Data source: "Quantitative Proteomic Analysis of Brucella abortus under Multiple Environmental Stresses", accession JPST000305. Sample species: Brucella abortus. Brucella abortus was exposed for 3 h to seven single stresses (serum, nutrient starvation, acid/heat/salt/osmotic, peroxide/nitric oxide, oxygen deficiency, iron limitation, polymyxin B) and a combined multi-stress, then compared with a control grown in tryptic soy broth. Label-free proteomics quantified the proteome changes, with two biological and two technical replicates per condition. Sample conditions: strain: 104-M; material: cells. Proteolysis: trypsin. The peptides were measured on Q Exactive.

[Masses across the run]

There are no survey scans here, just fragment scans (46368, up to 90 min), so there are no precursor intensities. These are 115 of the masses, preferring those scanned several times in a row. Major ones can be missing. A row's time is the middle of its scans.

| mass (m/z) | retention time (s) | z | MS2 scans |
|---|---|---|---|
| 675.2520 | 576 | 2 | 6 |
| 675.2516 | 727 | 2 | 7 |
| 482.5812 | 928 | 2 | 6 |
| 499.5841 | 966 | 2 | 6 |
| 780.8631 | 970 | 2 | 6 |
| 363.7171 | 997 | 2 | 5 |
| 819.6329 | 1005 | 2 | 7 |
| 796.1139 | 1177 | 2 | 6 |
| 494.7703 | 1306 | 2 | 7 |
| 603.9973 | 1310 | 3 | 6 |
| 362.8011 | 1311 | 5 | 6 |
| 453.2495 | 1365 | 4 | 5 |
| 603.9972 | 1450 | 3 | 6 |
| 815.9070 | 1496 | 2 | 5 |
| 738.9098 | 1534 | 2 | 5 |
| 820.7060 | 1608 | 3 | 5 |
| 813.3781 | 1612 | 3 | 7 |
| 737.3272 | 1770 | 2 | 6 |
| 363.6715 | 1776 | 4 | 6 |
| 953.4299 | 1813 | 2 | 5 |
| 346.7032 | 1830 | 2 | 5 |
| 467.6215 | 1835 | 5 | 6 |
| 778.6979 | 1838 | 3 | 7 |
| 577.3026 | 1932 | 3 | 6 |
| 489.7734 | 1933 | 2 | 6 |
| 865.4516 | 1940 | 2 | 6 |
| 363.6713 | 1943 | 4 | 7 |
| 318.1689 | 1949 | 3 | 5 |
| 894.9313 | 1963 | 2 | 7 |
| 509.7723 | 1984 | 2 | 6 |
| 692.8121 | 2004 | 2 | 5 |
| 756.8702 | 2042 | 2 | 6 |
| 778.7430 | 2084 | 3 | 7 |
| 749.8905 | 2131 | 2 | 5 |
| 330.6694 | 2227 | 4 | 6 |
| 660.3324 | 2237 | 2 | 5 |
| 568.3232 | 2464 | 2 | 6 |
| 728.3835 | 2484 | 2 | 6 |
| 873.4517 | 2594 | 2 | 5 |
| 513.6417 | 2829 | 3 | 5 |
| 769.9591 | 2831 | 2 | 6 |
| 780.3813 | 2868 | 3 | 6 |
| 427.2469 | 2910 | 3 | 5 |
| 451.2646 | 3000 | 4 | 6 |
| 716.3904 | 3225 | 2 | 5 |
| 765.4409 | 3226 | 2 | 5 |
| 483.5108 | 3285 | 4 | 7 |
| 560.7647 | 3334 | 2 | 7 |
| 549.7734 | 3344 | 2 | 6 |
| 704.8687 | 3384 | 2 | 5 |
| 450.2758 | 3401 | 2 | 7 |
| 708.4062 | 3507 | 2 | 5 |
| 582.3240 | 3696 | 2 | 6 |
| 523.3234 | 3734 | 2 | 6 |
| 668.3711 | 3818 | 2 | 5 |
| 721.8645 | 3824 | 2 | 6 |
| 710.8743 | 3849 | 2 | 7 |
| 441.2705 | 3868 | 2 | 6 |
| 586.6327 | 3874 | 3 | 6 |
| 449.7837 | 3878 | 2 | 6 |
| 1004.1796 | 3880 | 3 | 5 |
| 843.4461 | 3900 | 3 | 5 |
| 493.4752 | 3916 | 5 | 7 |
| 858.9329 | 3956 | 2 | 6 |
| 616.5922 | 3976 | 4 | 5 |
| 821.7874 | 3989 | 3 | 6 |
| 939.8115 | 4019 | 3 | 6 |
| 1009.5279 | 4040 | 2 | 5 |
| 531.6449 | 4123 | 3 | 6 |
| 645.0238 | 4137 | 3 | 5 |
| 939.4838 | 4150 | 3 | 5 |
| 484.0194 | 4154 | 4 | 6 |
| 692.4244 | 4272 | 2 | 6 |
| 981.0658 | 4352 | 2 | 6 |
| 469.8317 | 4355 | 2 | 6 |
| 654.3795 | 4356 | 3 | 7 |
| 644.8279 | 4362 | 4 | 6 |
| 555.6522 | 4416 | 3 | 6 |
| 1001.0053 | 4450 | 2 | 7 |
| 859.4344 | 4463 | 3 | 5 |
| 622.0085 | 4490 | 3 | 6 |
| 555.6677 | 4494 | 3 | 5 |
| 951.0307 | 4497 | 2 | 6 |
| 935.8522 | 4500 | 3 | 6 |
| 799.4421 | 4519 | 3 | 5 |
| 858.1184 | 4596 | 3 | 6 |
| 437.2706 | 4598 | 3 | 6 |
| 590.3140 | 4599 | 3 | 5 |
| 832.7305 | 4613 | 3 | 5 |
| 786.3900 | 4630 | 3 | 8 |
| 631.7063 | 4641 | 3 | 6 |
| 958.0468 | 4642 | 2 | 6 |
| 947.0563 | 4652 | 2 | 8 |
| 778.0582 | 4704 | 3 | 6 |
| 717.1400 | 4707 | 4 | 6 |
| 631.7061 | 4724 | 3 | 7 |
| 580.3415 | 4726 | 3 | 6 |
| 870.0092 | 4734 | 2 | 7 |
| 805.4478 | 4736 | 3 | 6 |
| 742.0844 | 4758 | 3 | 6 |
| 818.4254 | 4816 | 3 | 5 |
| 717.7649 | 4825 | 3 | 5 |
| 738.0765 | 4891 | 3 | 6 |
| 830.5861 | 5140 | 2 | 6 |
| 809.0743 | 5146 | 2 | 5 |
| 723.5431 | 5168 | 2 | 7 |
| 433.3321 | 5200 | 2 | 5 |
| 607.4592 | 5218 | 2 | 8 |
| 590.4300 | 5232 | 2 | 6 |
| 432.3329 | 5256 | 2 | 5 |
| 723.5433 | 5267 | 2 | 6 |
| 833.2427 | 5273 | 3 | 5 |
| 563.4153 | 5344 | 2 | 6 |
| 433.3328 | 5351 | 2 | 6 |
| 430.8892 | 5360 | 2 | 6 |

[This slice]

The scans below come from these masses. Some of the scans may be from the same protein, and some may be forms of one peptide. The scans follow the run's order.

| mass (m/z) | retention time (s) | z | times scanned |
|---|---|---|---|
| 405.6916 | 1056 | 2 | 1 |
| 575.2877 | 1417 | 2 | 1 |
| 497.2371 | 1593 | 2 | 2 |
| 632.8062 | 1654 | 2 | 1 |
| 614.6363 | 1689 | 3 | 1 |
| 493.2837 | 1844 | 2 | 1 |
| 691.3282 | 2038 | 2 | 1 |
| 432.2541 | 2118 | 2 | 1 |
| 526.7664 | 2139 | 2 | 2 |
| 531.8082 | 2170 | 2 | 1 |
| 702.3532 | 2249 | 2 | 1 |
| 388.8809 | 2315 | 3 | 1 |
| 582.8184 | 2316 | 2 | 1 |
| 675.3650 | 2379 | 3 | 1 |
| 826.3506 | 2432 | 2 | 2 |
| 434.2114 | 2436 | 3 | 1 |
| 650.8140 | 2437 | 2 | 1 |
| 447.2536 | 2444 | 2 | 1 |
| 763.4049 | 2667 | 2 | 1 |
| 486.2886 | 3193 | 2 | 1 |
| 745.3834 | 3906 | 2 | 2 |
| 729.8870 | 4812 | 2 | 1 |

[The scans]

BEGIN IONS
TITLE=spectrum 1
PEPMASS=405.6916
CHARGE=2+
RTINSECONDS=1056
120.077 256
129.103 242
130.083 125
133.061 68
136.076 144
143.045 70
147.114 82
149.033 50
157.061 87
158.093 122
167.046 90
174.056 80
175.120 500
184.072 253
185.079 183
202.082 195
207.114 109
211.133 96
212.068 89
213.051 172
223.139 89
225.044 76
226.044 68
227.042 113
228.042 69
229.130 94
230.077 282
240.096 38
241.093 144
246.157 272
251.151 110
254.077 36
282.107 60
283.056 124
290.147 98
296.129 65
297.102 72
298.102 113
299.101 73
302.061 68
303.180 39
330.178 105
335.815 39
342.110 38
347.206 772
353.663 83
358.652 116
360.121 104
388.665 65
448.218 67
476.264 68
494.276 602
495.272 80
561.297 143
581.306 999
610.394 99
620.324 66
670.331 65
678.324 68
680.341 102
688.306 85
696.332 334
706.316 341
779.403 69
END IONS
Likeliest peptide: NDSFTAR
Probability: 99%
From: DNA topoisomerase 1 (topA, Q578A3)
Peak identities:
175.120	y(1)
246.157	y(2)
347.206	y(3)
494.276	y(4)
581.306	y(5)
696.332	y(6)
230.077	b(2)
158.093	y(1)-NH3
229.130	y(2)-NH3
330.178	y(3)-NH3
476.264	y(4)-H2O
678.324	y(6)-H2O
212.068	b(2)-H2O
213.051	b(2)-NH3
299.101	b(3)-H2O
202.082	a(2)

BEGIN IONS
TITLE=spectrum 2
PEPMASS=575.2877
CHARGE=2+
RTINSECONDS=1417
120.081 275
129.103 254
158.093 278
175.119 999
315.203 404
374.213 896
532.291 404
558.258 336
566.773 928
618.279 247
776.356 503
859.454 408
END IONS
Likeliest peptide: RFLDEDQAR
Probability: 90%
From: DNA topoisomerase 1 (topA, Q578A3)
Peak identities:
175.119	y(1)
374.213	y(3)
618.279	y(5)
532.291	b(4)
776.356	b(6)
158.093	y(1)-NH3
566.773	prec-NH3^2
120.081	imm. F

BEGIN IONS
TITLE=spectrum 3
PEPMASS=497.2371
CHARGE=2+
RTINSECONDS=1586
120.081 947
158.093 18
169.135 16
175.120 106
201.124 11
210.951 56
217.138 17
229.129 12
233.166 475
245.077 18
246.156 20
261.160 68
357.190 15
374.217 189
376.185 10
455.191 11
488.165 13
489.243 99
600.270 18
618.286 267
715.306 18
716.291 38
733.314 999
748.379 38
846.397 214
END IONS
Compared with scan 2, this peptide measures about 156.10 Da lighter. The peaks in common include scan 2's y(1), y(3) and y(5). Moved by the same mass: that scan's b(4) to 376.185 (b(3) here).
Likeliest peptide: FLDEDQAR
Probability: 99%
From: DNA topoisomerase 1 (topA, Q578A3)
Peak identities:
175.120	y(1)
246.156	y(2)
374.217	y(3)
489.243	y(4)
618.286	y(5)
733.314	y(6)
846.397	y(7)
261.160	b(2)
376.185	b(3)
158.093	y(1)-NH3
229.129	y(2)-NH3
357.190	y(3)-NH3
600.270	y(5)-H2O
715.306	y(6)-H2O
716.291	y(6)-NH3
233.166	a(2)
245.077	int. DE
488.165	int. DEDQ
120.081	imm. F

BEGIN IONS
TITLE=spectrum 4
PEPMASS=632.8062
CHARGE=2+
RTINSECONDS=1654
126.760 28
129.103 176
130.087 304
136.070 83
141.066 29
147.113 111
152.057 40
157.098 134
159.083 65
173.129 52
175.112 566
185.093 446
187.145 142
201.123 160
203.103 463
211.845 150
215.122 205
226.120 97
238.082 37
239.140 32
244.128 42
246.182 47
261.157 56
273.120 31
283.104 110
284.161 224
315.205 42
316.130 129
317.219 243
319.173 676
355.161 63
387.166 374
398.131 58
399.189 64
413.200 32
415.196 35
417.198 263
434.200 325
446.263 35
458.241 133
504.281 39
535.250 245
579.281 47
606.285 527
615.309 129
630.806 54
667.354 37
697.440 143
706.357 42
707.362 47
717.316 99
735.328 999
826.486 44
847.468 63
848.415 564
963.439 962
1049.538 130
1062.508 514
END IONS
Likeliest peptide: TTVDIEATN(+0.98)GSR
Probability: 99%
From: DNA topoisomerase 1 (topA, Q578A3)
Peak identities:
319.173	y(3)
434.200	y(4)
535.250	y(5)
606.285	y(6)
735.328	y(7)
848.415	y(8)
963.439	y(9)
1062.508	y(10)
203.103	b(2)
417.198	b(4)
717.316	y(7)-H2O
185.093	b(2)-H2O
284.161	b(3)-H2O
399.189	b(4)-H2O
173.129	int. TV-CO
201.123	int. TV

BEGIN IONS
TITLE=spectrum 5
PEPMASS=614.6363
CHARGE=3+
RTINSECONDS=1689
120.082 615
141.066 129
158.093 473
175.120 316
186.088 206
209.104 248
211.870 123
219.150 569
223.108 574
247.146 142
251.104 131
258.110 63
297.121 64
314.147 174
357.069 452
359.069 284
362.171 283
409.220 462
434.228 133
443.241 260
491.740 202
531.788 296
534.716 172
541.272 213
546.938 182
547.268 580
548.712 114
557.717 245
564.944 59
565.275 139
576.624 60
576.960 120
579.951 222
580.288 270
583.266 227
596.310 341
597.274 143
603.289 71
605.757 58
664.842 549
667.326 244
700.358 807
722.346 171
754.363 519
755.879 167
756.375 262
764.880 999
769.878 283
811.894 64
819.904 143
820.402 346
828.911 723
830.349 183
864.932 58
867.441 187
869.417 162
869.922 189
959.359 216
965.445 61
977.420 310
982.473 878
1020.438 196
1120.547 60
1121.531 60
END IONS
Likeliest peptide: NAQEAHEAIRPTDFSR
Probability: 99%
From: DNA topoisomerase 1 (topA, Q578A3)
Peak identities:
175.120	y(1)
409.220	y(3)
722.346	y(6)
531.788	y(9)^2
596.310	y(10)^2
664.842	y(11)^2
700.358	y(12)^2
764.880	y(13)^2
828.911	y(14)^2
576.624	y(15)^3
186.088	b(2)
314.147	b(3)
1120.547	b(10)
755.879	y(13)-H2O^2
756.375	y(13)-NH3^2
819.904	y(14)-H2O^2
820.402	y(14)-NH3^2
297.121	b(3)-NH3
158.093	a(2)
209.104	int. AH
258.110	int. QE
120.082	imm. F
576.960	y(15)^3+i
Probably mixed in: FVDLSSHGPNR (2+, m/z 614.81): b(2) 247.146, b(3) 362.171, y(6) 667.326, y(7) 754.363, y(8) 867.441, y(9) 982.473

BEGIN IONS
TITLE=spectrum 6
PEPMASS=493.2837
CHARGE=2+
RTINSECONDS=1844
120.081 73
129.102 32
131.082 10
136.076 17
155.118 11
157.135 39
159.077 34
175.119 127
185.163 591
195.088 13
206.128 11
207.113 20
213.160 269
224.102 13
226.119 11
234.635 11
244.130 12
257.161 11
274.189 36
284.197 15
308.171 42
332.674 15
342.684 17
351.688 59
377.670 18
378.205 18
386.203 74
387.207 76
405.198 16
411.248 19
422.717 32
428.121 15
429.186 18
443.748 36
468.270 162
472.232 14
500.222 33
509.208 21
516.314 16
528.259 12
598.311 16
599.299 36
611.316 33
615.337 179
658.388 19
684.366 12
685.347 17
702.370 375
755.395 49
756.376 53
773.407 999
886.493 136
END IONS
Likeliest peptide: VLASFGHVR
Probability: 99%
From: DNA topoisomerase 1 (topA, Q578A3)
Peak identities:
175.119	y(1)
274.189	y(2)
411.248	y(3)
468.270	y(4)
234.635	y(4)^2
615.337	y(5)
308.171	y(5)^2
702.370	y(6)
351.688	y(6)^2
773.407	y(7)
387.207	y(7)^2
886.493	y(8)
443.748	y(8)^2
213.160	b(2)
284.197	b(3)
257.161	y(2)-NH3
598.311	y(5)-NH3
684.366	y(6)-H2O
685.347	y(6)-NH3
342.684	y(6)-H2O^2
755.395	y(7)-H2O
756.376	y(7)-NH3
378.205	y(7)-H2O^2
185.163	a(2)
131.082	int. AS-CO
159.077	int. AS
195.088	int. GH
429.186	int. SFGH
120.081	imm. F

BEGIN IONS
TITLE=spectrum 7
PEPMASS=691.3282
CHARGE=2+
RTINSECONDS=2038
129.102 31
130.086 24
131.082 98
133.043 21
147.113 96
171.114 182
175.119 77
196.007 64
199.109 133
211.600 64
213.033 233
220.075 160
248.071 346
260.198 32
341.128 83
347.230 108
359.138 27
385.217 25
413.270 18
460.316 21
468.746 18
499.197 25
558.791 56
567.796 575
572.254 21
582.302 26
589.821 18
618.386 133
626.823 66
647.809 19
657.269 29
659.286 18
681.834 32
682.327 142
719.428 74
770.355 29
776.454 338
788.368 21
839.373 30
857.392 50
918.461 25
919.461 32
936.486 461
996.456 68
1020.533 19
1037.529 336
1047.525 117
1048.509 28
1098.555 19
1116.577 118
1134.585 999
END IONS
Likeliest peptide: SC(+57.02)PTC(+57.02)GTGTLSLK
Probability: 99%
From: DNA topoisomerase 1 (topA, Q578A3)
Peak identities:
147.113	y(1)
260.198	y(2)
347.230	y(3)
460.316	y(4)
618.386	y(6)
719.428	y(7)
776.454	y(8)
936.486	y(9)
468.746	y(9)^2
1037.529	y(10)
1134.585	y(11)
567.796	y(11)^2
647.809	y(12)^2
248.071	b(2)
129.102	y(1)-H2O
130.086	y(1)-NH3
919.461	y(9)-NH3
1116.577	y(11)-H2O
558.791	y(11)-H2O^2
220.075	a(2)
682.327	prec-H2O^2
171.114	int. PT-CO
199.109	int. PT
341.128	int. C(+57.02)PT-H2O
359.138	int. C(+57.02)PT
133.043	imm. C(cam)

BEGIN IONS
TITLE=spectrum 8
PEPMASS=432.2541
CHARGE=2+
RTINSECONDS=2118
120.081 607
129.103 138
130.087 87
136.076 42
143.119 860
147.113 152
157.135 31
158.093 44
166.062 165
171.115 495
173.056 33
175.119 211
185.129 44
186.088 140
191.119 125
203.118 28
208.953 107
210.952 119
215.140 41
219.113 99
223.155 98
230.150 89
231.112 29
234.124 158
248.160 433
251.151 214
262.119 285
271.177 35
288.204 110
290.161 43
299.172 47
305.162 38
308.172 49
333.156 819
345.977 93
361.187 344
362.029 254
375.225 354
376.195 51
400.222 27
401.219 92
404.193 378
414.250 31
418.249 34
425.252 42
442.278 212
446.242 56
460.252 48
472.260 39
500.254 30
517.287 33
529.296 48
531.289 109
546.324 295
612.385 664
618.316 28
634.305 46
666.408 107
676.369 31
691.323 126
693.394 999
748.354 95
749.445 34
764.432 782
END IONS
Likeliest peptide: VAFNAITK
Probability: 99%
From: DNA topoisomerase 1 (topA, Q578A3)
Peak identities:
147.113	y(1)
248.160	y(2)
546.324	y(5)
693.394	y(6)
764.432	y(7)
171.115	b(2)
129.103	y(1)-H2O
130.087	y(1)-NH3
230.150	y(2)-H2O
529.296	y(5)-NH3
676.369	y(6)-NH3
143.119	a(2)
157.135	int. AI-CO
158.093	int. NA-CO
185.129	int. AI
186.088	int. NA
191.119	int. AF-CO
215.140	int. IT
219.113	int. AF
234.124	int. FN-CO
262.119	int. FN
299.172	int. NAI
333.156	int. AFN
400.222	int. NAIT
404.193	int. AFNA
446.242	int. FNAI
120.081	imm. F
Probably mixed in: IHGLPGLR (2+, m/z 431.77): y(1) 175.119, b(2) 251.151, y(2) 288.204, b(3) 308.172, y(4) 442.278, y(6) 612.385, y(7) 749.445

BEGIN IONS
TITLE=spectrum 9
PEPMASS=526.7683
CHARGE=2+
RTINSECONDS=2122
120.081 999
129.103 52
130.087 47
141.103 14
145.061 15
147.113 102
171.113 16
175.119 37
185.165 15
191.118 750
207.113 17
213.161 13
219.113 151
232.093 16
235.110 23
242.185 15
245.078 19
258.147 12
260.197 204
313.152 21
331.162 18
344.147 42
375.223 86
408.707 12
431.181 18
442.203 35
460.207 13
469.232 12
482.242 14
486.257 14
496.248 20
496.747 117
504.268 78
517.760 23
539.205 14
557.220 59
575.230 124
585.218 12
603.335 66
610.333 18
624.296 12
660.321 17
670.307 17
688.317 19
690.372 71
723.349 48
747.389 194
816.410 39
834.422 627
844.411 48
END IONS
Likeliest peptide: AFSGSVEDIK
Probability: 99%
From: DNA topoisomerase 1 (topA, Q578A3)
Peak identities:
147.113	y(1)
260.197	y(2)
375.223	y(3)
504.268	y(4)
603.335	y(5)
690.372	y(6)
747.389	y(7)
834.422	y(8)
219.113	b(2)
129.103	y(1)-H2O
130.087	y(1)-NH3
242.185	y(2)-H2O
486.257	y(4)-H2O
816.410	y(8)-H2O
408.707	y(8)-H2O^2
482.242	y(9)-H2O^2
191.118	a(2)
517.760	prec-H2O^2
145.061	int. SG
207.113	int. FS-CO
232.093	int. SGS
235.110	int. FS
245.078	int. ED
331.162	int. SGSV
344.147	int. VED
431.181	int. SVED
120.081	imm. F

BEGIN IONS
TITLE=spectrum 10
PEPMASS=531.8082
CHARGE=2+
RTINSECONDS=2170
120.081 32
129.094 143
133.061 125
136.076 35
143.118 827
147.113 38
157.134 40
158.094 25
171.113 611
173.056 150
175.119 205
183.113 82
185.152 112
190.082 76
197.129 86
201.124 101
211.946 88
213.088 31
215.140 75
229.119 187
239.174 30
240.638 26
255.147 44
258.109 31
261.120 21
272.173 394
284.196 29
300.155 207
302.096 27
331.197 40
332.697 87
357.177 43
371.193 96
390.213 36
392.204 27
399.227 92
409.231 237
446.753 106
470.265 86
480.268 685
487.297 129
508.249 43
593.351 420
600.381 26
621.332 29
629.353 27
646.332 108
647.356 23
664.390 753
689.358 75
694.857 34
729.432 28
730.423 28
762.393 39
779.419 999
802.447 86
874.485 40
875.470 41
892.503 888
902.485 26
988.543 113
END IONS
Likeliest peptide: AVLDAIAHPR
Probability: 99%
From: DNA topoisomerase 1 (topA, Q578A3)
Peak identities:
175.119	y(1)
272.173	y(2)
409.231	y(3)
480.268	y(4)
593.351	y(5)
664.390	y(6)
332.697	y(6)^2
779.419	y(7)
390.213	y(7)^2
892.503	y(8)
446.753	y(8)^2
171.113	b(2)
284.196	b(3)
399.227	b(4)
470.265	b(5)
158.094	y(1)-NH3
255.147	y(2)-NH3
392.204	y(3)-NH3
762.393	y(7)-NH3
874.485	y(8)-H2O
875.470	y(8)-NH3
143.118	a(2)
201.124	int. LD-CO
229.119	int. LD
300.155	int. LDA
371.193	int. DAIA

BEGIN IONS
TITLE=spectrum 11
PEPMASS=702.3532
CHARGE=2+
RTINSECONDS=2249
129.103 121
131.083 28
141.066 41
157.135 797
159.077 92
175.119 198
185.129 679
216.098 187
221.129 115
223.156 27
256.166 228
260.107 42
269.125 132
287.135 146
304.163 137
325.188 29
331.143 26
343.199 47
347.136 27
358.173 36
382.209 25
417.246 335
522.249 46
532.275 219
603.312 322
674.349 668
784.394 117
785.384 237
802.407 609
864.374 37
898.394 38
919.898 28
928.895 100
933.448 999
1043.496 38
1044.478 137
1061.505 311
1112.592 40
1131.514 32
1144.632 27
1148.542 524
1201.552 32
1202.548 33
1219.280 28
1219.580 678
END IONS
Likeliest peptide: AIASQMQAADIER
Probability: 99%
From: DNA topoisomerase 1 (topA, Q578A3)
Peak identities:
175.119	y(1)
304.163	y(2)
417.246	y(3)
532.275	y(4)
603.312	y(5)
674.349	y(6)
802.407	y(7)
933.448	y(8)
1061.505	y(9)
1148.542	y(10)
1219.580	y(11)
185.129	b(2)
256.166	b(3)
343.199	b(4)
287.135	y(2)-NH3
784.394	y(7)-H2O
785.384	y(7)-NH3
1043.496	y(9)-H2O
1044.478	y(9)-NH3
522.249	y(9)-H2O^2
1131.514	y(10)-NH3
1202.548	y(11)-NH3
325.188	b(4)-H2O
157.135	a(2)
131.083	int. AS-CO
141.066	int. AS-H2O
159.077	int. AS
216.098	int. SQ
260.107	int. QM
331.143	int. MQA

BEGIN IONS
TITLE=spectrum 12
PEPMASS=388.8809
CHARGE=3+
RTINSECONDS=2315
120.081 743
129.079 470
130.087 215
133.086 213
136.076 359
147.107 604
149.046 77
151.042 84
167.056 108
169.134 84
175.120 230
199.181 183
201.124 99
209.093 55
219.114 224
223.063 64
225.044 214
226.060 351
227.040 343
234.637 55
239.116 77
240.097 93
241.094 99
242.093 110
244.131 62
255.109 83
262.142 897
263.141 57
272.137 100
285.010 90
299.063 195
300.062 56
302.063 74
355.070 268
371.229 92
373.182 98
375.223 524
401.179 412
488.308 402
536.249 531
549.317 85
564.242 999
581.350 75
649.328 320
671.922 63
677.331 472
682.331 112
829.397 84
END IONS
Likeliest peptide: DREYIIIDK
Probability: 99%
From: DNA topoisomerase 1 (topA, Q578A3)
Peak identities:
262.142	y(2)
375.223	y(3)
488.308	y(4)
272.137	b(2)
401.179	b(3)
564.242	b(4)
677.331	b(5)
130.087	y(1)-NH3
244.131	y(2)-H2O
255.109	b(2)-NH3
373.182	a(3)
536.249	a(4)
649.328	a(5)
136.076	imm. Y

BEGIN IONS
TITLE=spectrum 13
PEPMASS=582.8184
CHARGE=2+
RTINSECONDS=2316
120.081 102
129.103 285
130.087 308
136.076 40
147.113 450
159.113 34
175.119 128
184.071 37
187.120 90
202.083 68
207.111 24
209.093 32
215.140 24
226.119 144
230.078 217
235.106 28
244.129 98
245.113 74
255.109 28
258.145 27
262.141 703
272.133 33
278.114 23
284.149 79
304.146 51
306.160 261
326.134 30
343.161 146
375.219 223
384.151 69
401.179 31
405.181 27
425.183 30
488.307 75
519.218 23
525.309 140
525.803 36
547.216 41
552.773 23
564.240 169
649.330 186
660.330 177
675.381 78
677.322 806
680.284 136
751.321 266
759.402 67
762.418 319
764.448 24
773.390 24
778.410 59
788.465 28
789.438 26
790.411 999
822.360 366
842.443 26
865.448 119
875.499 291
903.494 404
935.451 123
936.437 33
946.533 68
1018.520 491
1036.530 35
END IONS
Same neutral mass as scan 12, in a different charge state and at about the same time. The peaks in common include that scan's b(2), b(3), b(4), b(5), y(2), y(3) and y(4).
Likeliest peptide: DREYIIIDK
Probability: 99%
From: DNA topoisomerase 1 (topA, Q578A3)
Peak identities:
147.113	y(1)
262.141	y(2)
375.219	y(3)
488.307	y(4)
764.448	y(6)
525.309	y(8)^2
272.133	b(2)
401.179	b(3)
564.240	b(4)
677.322	b(5)
790.411	b(6)
903.494	b(7)
1018.520	b(8)
129.103	y(1)-H2O
130.087	y(1)-NH3
244.129	y(2)-H2O
245.113	y(2)-NH3
875.499	y(7)-H2O
255.109	b(2)-NH3
384.151	b(3)-NH3
547.216	b(4)-NH3
773.390	b(6)-NH3
649.330	a(5)
762.418	a(6)
136.076	imm. Y
Probably mixed in: NDLAAC(+57.02)VDMR (2+, m/z 582.76): y(1) 175.119, b(2) 230.078, y(2) 306.160, b(3) 343.161, y(5) 680.284, y(6) 751.321, y(7) 822.360

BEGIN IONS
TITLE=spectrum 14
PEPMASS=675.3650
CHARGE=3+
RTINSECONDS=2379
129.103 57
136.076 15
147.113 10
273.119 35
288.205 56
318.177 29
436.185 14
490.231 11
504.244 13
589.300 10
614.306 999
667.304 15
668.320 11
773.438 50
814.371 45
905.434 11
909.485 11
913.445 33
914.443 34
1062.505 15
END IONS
Likeliest peptide: not identified

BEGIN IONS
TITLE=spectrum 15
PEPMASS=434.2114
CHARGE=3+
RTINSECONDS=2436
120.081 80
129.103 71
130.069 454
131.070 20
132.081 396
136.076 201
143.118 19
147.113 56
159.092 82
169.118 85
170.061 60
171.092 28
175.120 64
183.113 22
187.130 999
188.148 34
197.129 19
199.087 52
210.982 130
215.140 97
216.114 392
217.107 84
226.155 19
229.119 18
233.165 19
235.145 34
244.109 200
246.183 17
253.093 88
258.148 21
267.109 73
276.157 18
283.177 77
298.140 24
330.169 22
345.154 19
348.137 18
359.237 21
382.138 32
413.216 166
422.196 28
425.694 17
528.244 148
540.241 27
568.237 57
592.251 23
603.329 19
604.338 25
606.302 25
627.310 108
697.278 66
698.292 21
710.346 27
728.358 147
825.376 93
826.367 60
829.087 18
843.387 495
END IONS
Likeliest peptide: GWTLDTVDHEK
Probability: 99%
From: DNA topoisomerase 1 (topA, Q578A3)
Peak identities:
147.113	y(1)
276.157	y(2)
413.216	y(3)
528.244	y(4)
627.310	y(5)
728.358	y(6)
843.387	y(7)
422.196	y(7)^2
244.109	b(2)
345.154	b(3)
129.103	y(1)-H2O
258.148	y(2)-H2O
130.069	y(2)-NH3^2
710.346	y(6)-H2O
825.376	y(7)-H2O
826.367	y(7)-NH3
216.114	a(2)
197.129	int. TL-H2O
215.140	int. TL
229.119	int. LD
253.093	int. DH
267.109	int. HE
330.169	int. TLD
382.138	int. DHE
159.092	imm. W

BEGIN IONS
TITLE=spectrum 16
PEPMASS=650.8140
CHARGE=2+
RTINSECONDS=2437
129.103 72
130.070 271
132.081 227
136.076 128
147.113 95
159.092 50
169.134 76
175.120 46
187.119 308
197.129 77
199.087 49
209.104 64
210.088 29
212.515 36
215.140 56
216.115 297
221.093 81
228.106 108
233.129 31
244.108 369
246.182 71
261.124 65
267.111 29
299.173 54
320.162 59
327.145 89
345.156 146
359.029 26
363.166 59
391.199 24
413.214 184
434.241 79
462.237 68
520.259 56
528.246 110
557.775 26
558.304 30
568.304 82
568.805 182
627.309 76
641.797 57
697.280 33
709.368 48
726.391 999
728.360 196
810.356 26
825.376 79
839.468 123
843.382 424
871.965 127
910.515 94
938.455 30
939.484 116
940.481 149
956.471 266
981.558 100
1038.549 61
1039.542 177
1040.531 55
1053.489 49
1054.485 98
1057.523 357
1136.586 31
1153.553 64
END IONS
Same neutral mass as scan 15, at another charge and at about the same time. The peaks in common include scan 15's b(2), b(3), y(1), y(3), y(4), y(5), y(6) and y(7).
Likeliest peptide: GWTLDTVDHEK
Probability: 99%
From: DNA topoisomerase 1 (topA, Q578A3)
Peak identities:
147.113	y(1)
413.214	y(3)
528.246	y(4)
627.309	y(5)
728.360	y(6)
843.382	y(7)
956.471	y(8)
1057.523	y(9)
244.108	b(2)
345.156	b(3)
129.103	y(1)-H2O
825.376	y(7)-H2O
938.455	y(8)-H2O
520.259	y(9)-H2O^2
327.145	b(3)-H2O
216.115	a(2)
641.797	prec-H2O^2
159.092	imm. W

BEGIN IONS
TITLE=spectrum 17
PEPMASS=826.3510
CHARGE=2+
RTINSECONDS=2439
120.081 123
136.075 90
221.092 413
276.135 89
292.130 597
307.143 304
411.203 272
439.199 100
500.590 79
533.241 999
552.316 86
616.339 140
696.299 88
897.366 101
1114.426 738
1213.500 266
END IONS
Likeliest peptide: YGAFVGC(+57.02)SNYPEC(+57.02)K
Probability: 99%
From: DNA topoisomerase 1 (topA, Q578A3)
Peak identities:
307.143	y(2)
533.241	y(4)
696.299	y(5)
897.366	y(7)
1114.426	y(9)
1213.500	y(10)
221.092	b(2)
292.130	b(3)
439.199	b(4)
411.203	a(4)
276.135	int. GAF
120.081	imm. F
136.075	imm. Y

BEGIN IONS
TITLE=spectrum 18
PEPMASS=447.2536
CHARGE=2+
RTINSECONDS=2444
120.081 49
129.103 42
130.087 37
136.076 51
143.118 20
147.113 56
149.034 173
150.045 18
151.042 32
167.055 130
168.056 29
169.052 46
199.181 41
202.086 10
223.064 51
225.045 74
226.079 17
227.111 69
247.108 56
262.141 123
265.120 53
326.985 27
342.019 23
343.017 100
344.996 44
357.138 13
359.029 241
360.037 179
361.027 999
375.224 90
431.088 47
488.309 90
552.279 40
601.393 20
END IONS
Against scan 12, this peptide measures about 271.13 Da lighter. The peaks in common include scan 12's y(2), y(3) and y(4).
Likeliest peptide: EYIIIDK
Probability: 99%
From: DNA topoisomerase 1 (topA, Q578A3)
Peak identities:
147.113	y(1)
262.141	y(2)
375.224	y(3)
488.309	y(4)
601.393	y(5)
129.103	y(1)-H2O
130.087	y(1)-NH3
265.120	a(2)
136.076	imm. Y

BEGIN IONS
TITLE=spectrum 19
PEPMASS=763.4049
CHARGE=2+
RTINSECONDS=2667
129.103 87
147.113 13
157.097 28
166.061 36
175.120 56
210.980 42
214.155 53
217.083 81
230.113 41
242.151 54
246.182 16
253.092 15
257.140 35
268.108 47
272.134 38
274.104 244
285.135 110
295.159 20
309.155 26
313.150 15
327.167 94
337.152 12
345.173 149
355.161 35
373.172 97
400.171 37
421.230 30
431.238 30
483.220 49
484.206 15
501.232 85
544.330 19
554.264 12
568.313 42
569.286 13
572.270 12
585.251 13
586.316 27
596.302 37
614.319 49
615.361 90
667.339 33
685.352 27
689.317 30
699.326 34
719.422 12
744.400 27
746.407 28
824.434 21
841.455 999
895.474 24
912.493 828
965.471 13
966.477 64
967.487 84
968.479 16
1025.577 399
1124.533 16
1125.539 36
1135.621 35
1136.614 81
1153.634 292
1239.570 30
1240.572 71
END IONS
Likeliest peptide: TDGVQIAPEAINAAR
Probability: 99%
From: DNA topoisomerase 1 (topA, Q578A3)
Peak identities:
175.120	y(1)
431.238	y(4)
615.361	y(6)
744.400	y(7)
841.455	y(8)
421.230	y(8)^2
912.493	y(9)
1025.577	y(10)
1153.634	y(11)
217.083	b(2)
274.104	b(3)
373.172	b(4)
501.232	b(5)
614.319	b(6)
685.352	b(7)
824.434	y(8)-NH3
895.474	y(9)-NH3
1135.621	y(11)-H2O
1136.614	y(11)-NH3
568.313	y(11)-H2O^2
355.161	b(4)-H2O
483.220	b(5)-H2O
484.206	b(5)-NH3
596.302	b(6)-H2O
667.339	b(7)-H2O
965.471	b(10)-NH3
129.103	int. GV-CO
157.097	int. GV
214.155	int. QI-CO
242.151	int. QI

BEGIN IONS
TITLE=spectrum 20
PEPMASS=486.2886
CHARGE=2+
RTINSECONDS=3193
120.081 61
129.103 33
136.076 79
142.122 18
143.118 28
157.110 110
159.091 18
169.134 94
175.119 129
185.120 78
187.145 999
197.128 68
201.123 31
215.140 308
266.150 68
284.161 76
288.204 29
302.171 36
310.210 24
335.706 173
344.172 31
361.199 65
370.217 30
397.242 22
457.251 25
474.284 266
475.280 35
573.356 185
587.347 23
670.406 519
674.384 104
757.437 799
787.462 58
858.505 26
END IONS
Likeliest peptide: TLSPVLWR
Probability: 99%
From: DNA topoisomerase 1 (topA, Q578A3)
Peak identities:
175.119	y(1)
361.199	y(2)
474.284	y(3)
573.356	y(4)
670.406	y(5)
335.706	y(5)^2
757.437	y(6)
215.140	b(2)
302.171	b(3)
157.110	y(1)-H2O
344.172	y(2)-NH3
370.217	y(6)-H2O^2
197.128	b(2)-H2O
284.161	b(3)-H2O
187.145	a(2)
201.123	int. LS
310.210	int. PVL
397.242	int. LSPV
159.091	imm. W

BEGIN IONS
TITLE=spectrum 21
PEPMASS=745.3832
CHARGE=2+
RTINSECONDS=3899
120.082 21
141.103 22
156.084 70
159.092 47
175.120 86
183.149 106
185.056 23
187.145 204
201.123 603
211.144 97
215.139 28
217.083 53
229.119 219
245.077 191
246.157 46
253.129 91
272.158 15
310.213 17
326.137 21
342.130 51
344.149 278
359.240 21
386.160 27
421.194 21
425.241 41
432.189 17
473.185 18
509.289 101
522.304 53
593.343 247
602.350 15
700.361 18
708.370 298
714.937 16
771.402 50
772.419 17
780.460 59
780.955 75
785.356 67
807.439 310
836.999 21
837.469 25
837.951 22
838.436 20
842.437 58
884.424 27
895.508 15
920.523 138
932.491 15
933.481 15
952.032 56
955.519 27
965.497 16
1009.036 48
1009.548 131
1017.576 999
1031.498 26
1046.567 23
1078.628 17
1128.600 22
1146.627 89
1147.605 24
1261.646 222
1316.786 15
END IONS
Likeliest peptide: DIDEPLVDAYLAR
Probability: 99%
From: DNA topoisomerase 1 (topA, Q578A3)
Peak identities:
175.120	y(1)
246.157	y(2)
359.240	y(3)
522.304	y(4)
593.343	y(5)
708.370	y(6)
807.439	y(7)
920.523	y(8)
1017.576	y(9)
509.289	y(9)^2
1146.627	y(10)
1261.646	y(11)
229.119	b(2)
344.149	b(3)
473.185	b(4)
1128.600	y(10)-H2O
326.137	b(3)-H2O
201.123	a(2)
183.149	int. PL-CO
211.144	int. PL
217.083	int. DE-CO
245.077	int. DE
310.213	int. PLV
342.130	int. DEP
425.241	int. PLVD
Probably mixed in: FLC(+57.02)LLAAPEGIER (2+, m/z 744.90): b(3) 421.194, y(6) 700.361, y(7) 771.402, y(8) 842.437, y(9) 955.519

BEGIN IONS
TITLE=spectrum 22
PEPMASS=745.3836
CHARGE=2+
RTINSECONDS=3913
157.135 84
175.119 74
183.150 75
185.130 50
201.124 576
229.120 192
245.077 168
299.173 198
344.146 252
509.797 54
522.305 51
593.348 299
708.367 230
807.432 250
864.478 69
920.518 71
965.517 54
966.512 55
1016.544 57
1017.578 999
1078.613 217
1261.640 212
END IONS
The same precursor as scan 21 and at about the same time. Shared peaks include scan 21's y(1), y(4), y(5), y(6), y(7), y(8), y(9) and y(11).
Likeliest peptide: DIDEPLVDAYLAR
Probability: 99%
From: DNA topoisomerase 1 (topA, Q578A3)
Peak identities:
175.119	y(1)
522.305	y(4)
593.348	y(5)
708.367	y(6)
807.432	y(7)
920.518	y(8)
1017.578	y(9)
1261.640	y(11)
229.120	b(2)
344.146	b(3)
201.124	a(2)
157.135	int. LA-CO
185.130	int. LA
245.077	int. DE

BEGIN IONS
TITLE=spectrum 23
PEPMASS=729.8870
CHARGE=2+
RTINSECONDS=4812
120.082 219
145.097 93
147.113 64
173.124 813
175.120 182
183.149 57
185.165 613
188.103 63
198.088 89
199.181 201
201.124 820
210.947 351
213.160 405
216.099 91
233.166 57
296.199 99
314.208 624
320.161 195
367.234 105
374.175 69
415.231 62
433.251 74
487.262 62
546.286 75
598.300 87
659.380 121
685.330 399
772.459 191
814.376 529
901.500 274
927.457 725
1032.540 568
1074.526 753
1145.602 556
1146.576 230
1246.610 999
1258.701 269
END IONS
Likeliest peptide: LVTAFLESFFER
Probability: 99%
From: DNA topoisomerase 1 (topA, Q578A3)
Peak identities:
175.120	y(1)
598.300	y(4)
685.330	y(5)
814.376	y(6)
927.457	y(7)
1074.526	y(8)
1246.610	y(10)
213.160	b(2)
314.208	b(3)
296.199	b(3)-H2O
367.234	b(4)-H2O
185.165	a(2)
201.124	int. VT
320.161	int. TAF
120.082	imm. F

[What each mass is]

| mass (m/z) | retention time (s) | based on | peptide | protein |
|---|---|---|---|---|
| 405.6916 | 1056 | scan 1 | NDSFTAR | topA |
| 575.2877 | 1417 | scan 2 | RFLDEDQAR | topA |
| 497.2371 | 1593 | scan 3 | FLDEDQAR | topA |
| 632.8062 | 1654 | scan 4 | TTVDIEATN(+0.98)GSR | topA |
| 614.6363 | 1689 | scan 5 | NAQEAHEAIRPTDFSR | topA |
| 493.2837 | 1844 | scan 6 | VLASFGHVR | topA |
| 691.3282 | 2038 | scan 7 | SC(+57.02)PTC(+57.02)GTGTLSLK | topA |
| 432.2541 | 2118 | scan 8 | VAFNAITK | topA |
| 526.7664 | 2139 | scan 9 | AFSGSVEDIK | topA |
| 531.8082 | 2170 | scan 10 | AVLDAIAHPR | topA |
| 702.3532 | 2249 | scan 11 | AIASQMQAADIER | topA |
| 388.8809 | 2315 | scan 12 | DREYIIIDK | topA |
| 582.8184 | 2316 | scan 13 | DREYIIIDK | topA |
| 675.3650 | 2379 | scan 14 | no label | - |
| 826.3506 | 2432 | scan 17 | YGAFVGC(+57.02)SNYPEC(+57.02)K | topA |
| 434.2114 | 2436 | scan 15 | GWTLDTVDHEK | topA |
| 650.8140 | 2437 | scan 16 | GWTLDTVDHEK | topA |
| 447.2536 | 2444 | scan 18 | EYIIIDK | topA |
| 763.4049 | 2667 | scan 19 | TDGVQIAPEAINAAR | topA |
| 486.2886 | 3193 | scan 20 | TLSPVLWR | topA |
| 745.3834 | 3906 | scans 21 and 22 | DIDEPLVDAYLAR | topA |
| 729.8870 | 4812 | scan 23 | LVTAFLESFFER | topA |

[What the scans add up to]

- Scans 1, 2, 3, 4, 5, 6, 7, 8, 9, 10, 11, 12, 13, 15, 16, 17, 18, 19, 20, 21, 22 and 23: 19 peptides of DNA topoisomerase 1 (topA, Q578A3). These scans cover residues 25-33, 110-117, 119-141, 151-158, 204-210, 306-320, 345-360, 367-375, 384-408, 500-508, 519-530, 564-573, 604-616, 620-633 and 692-702 of its 877 residues.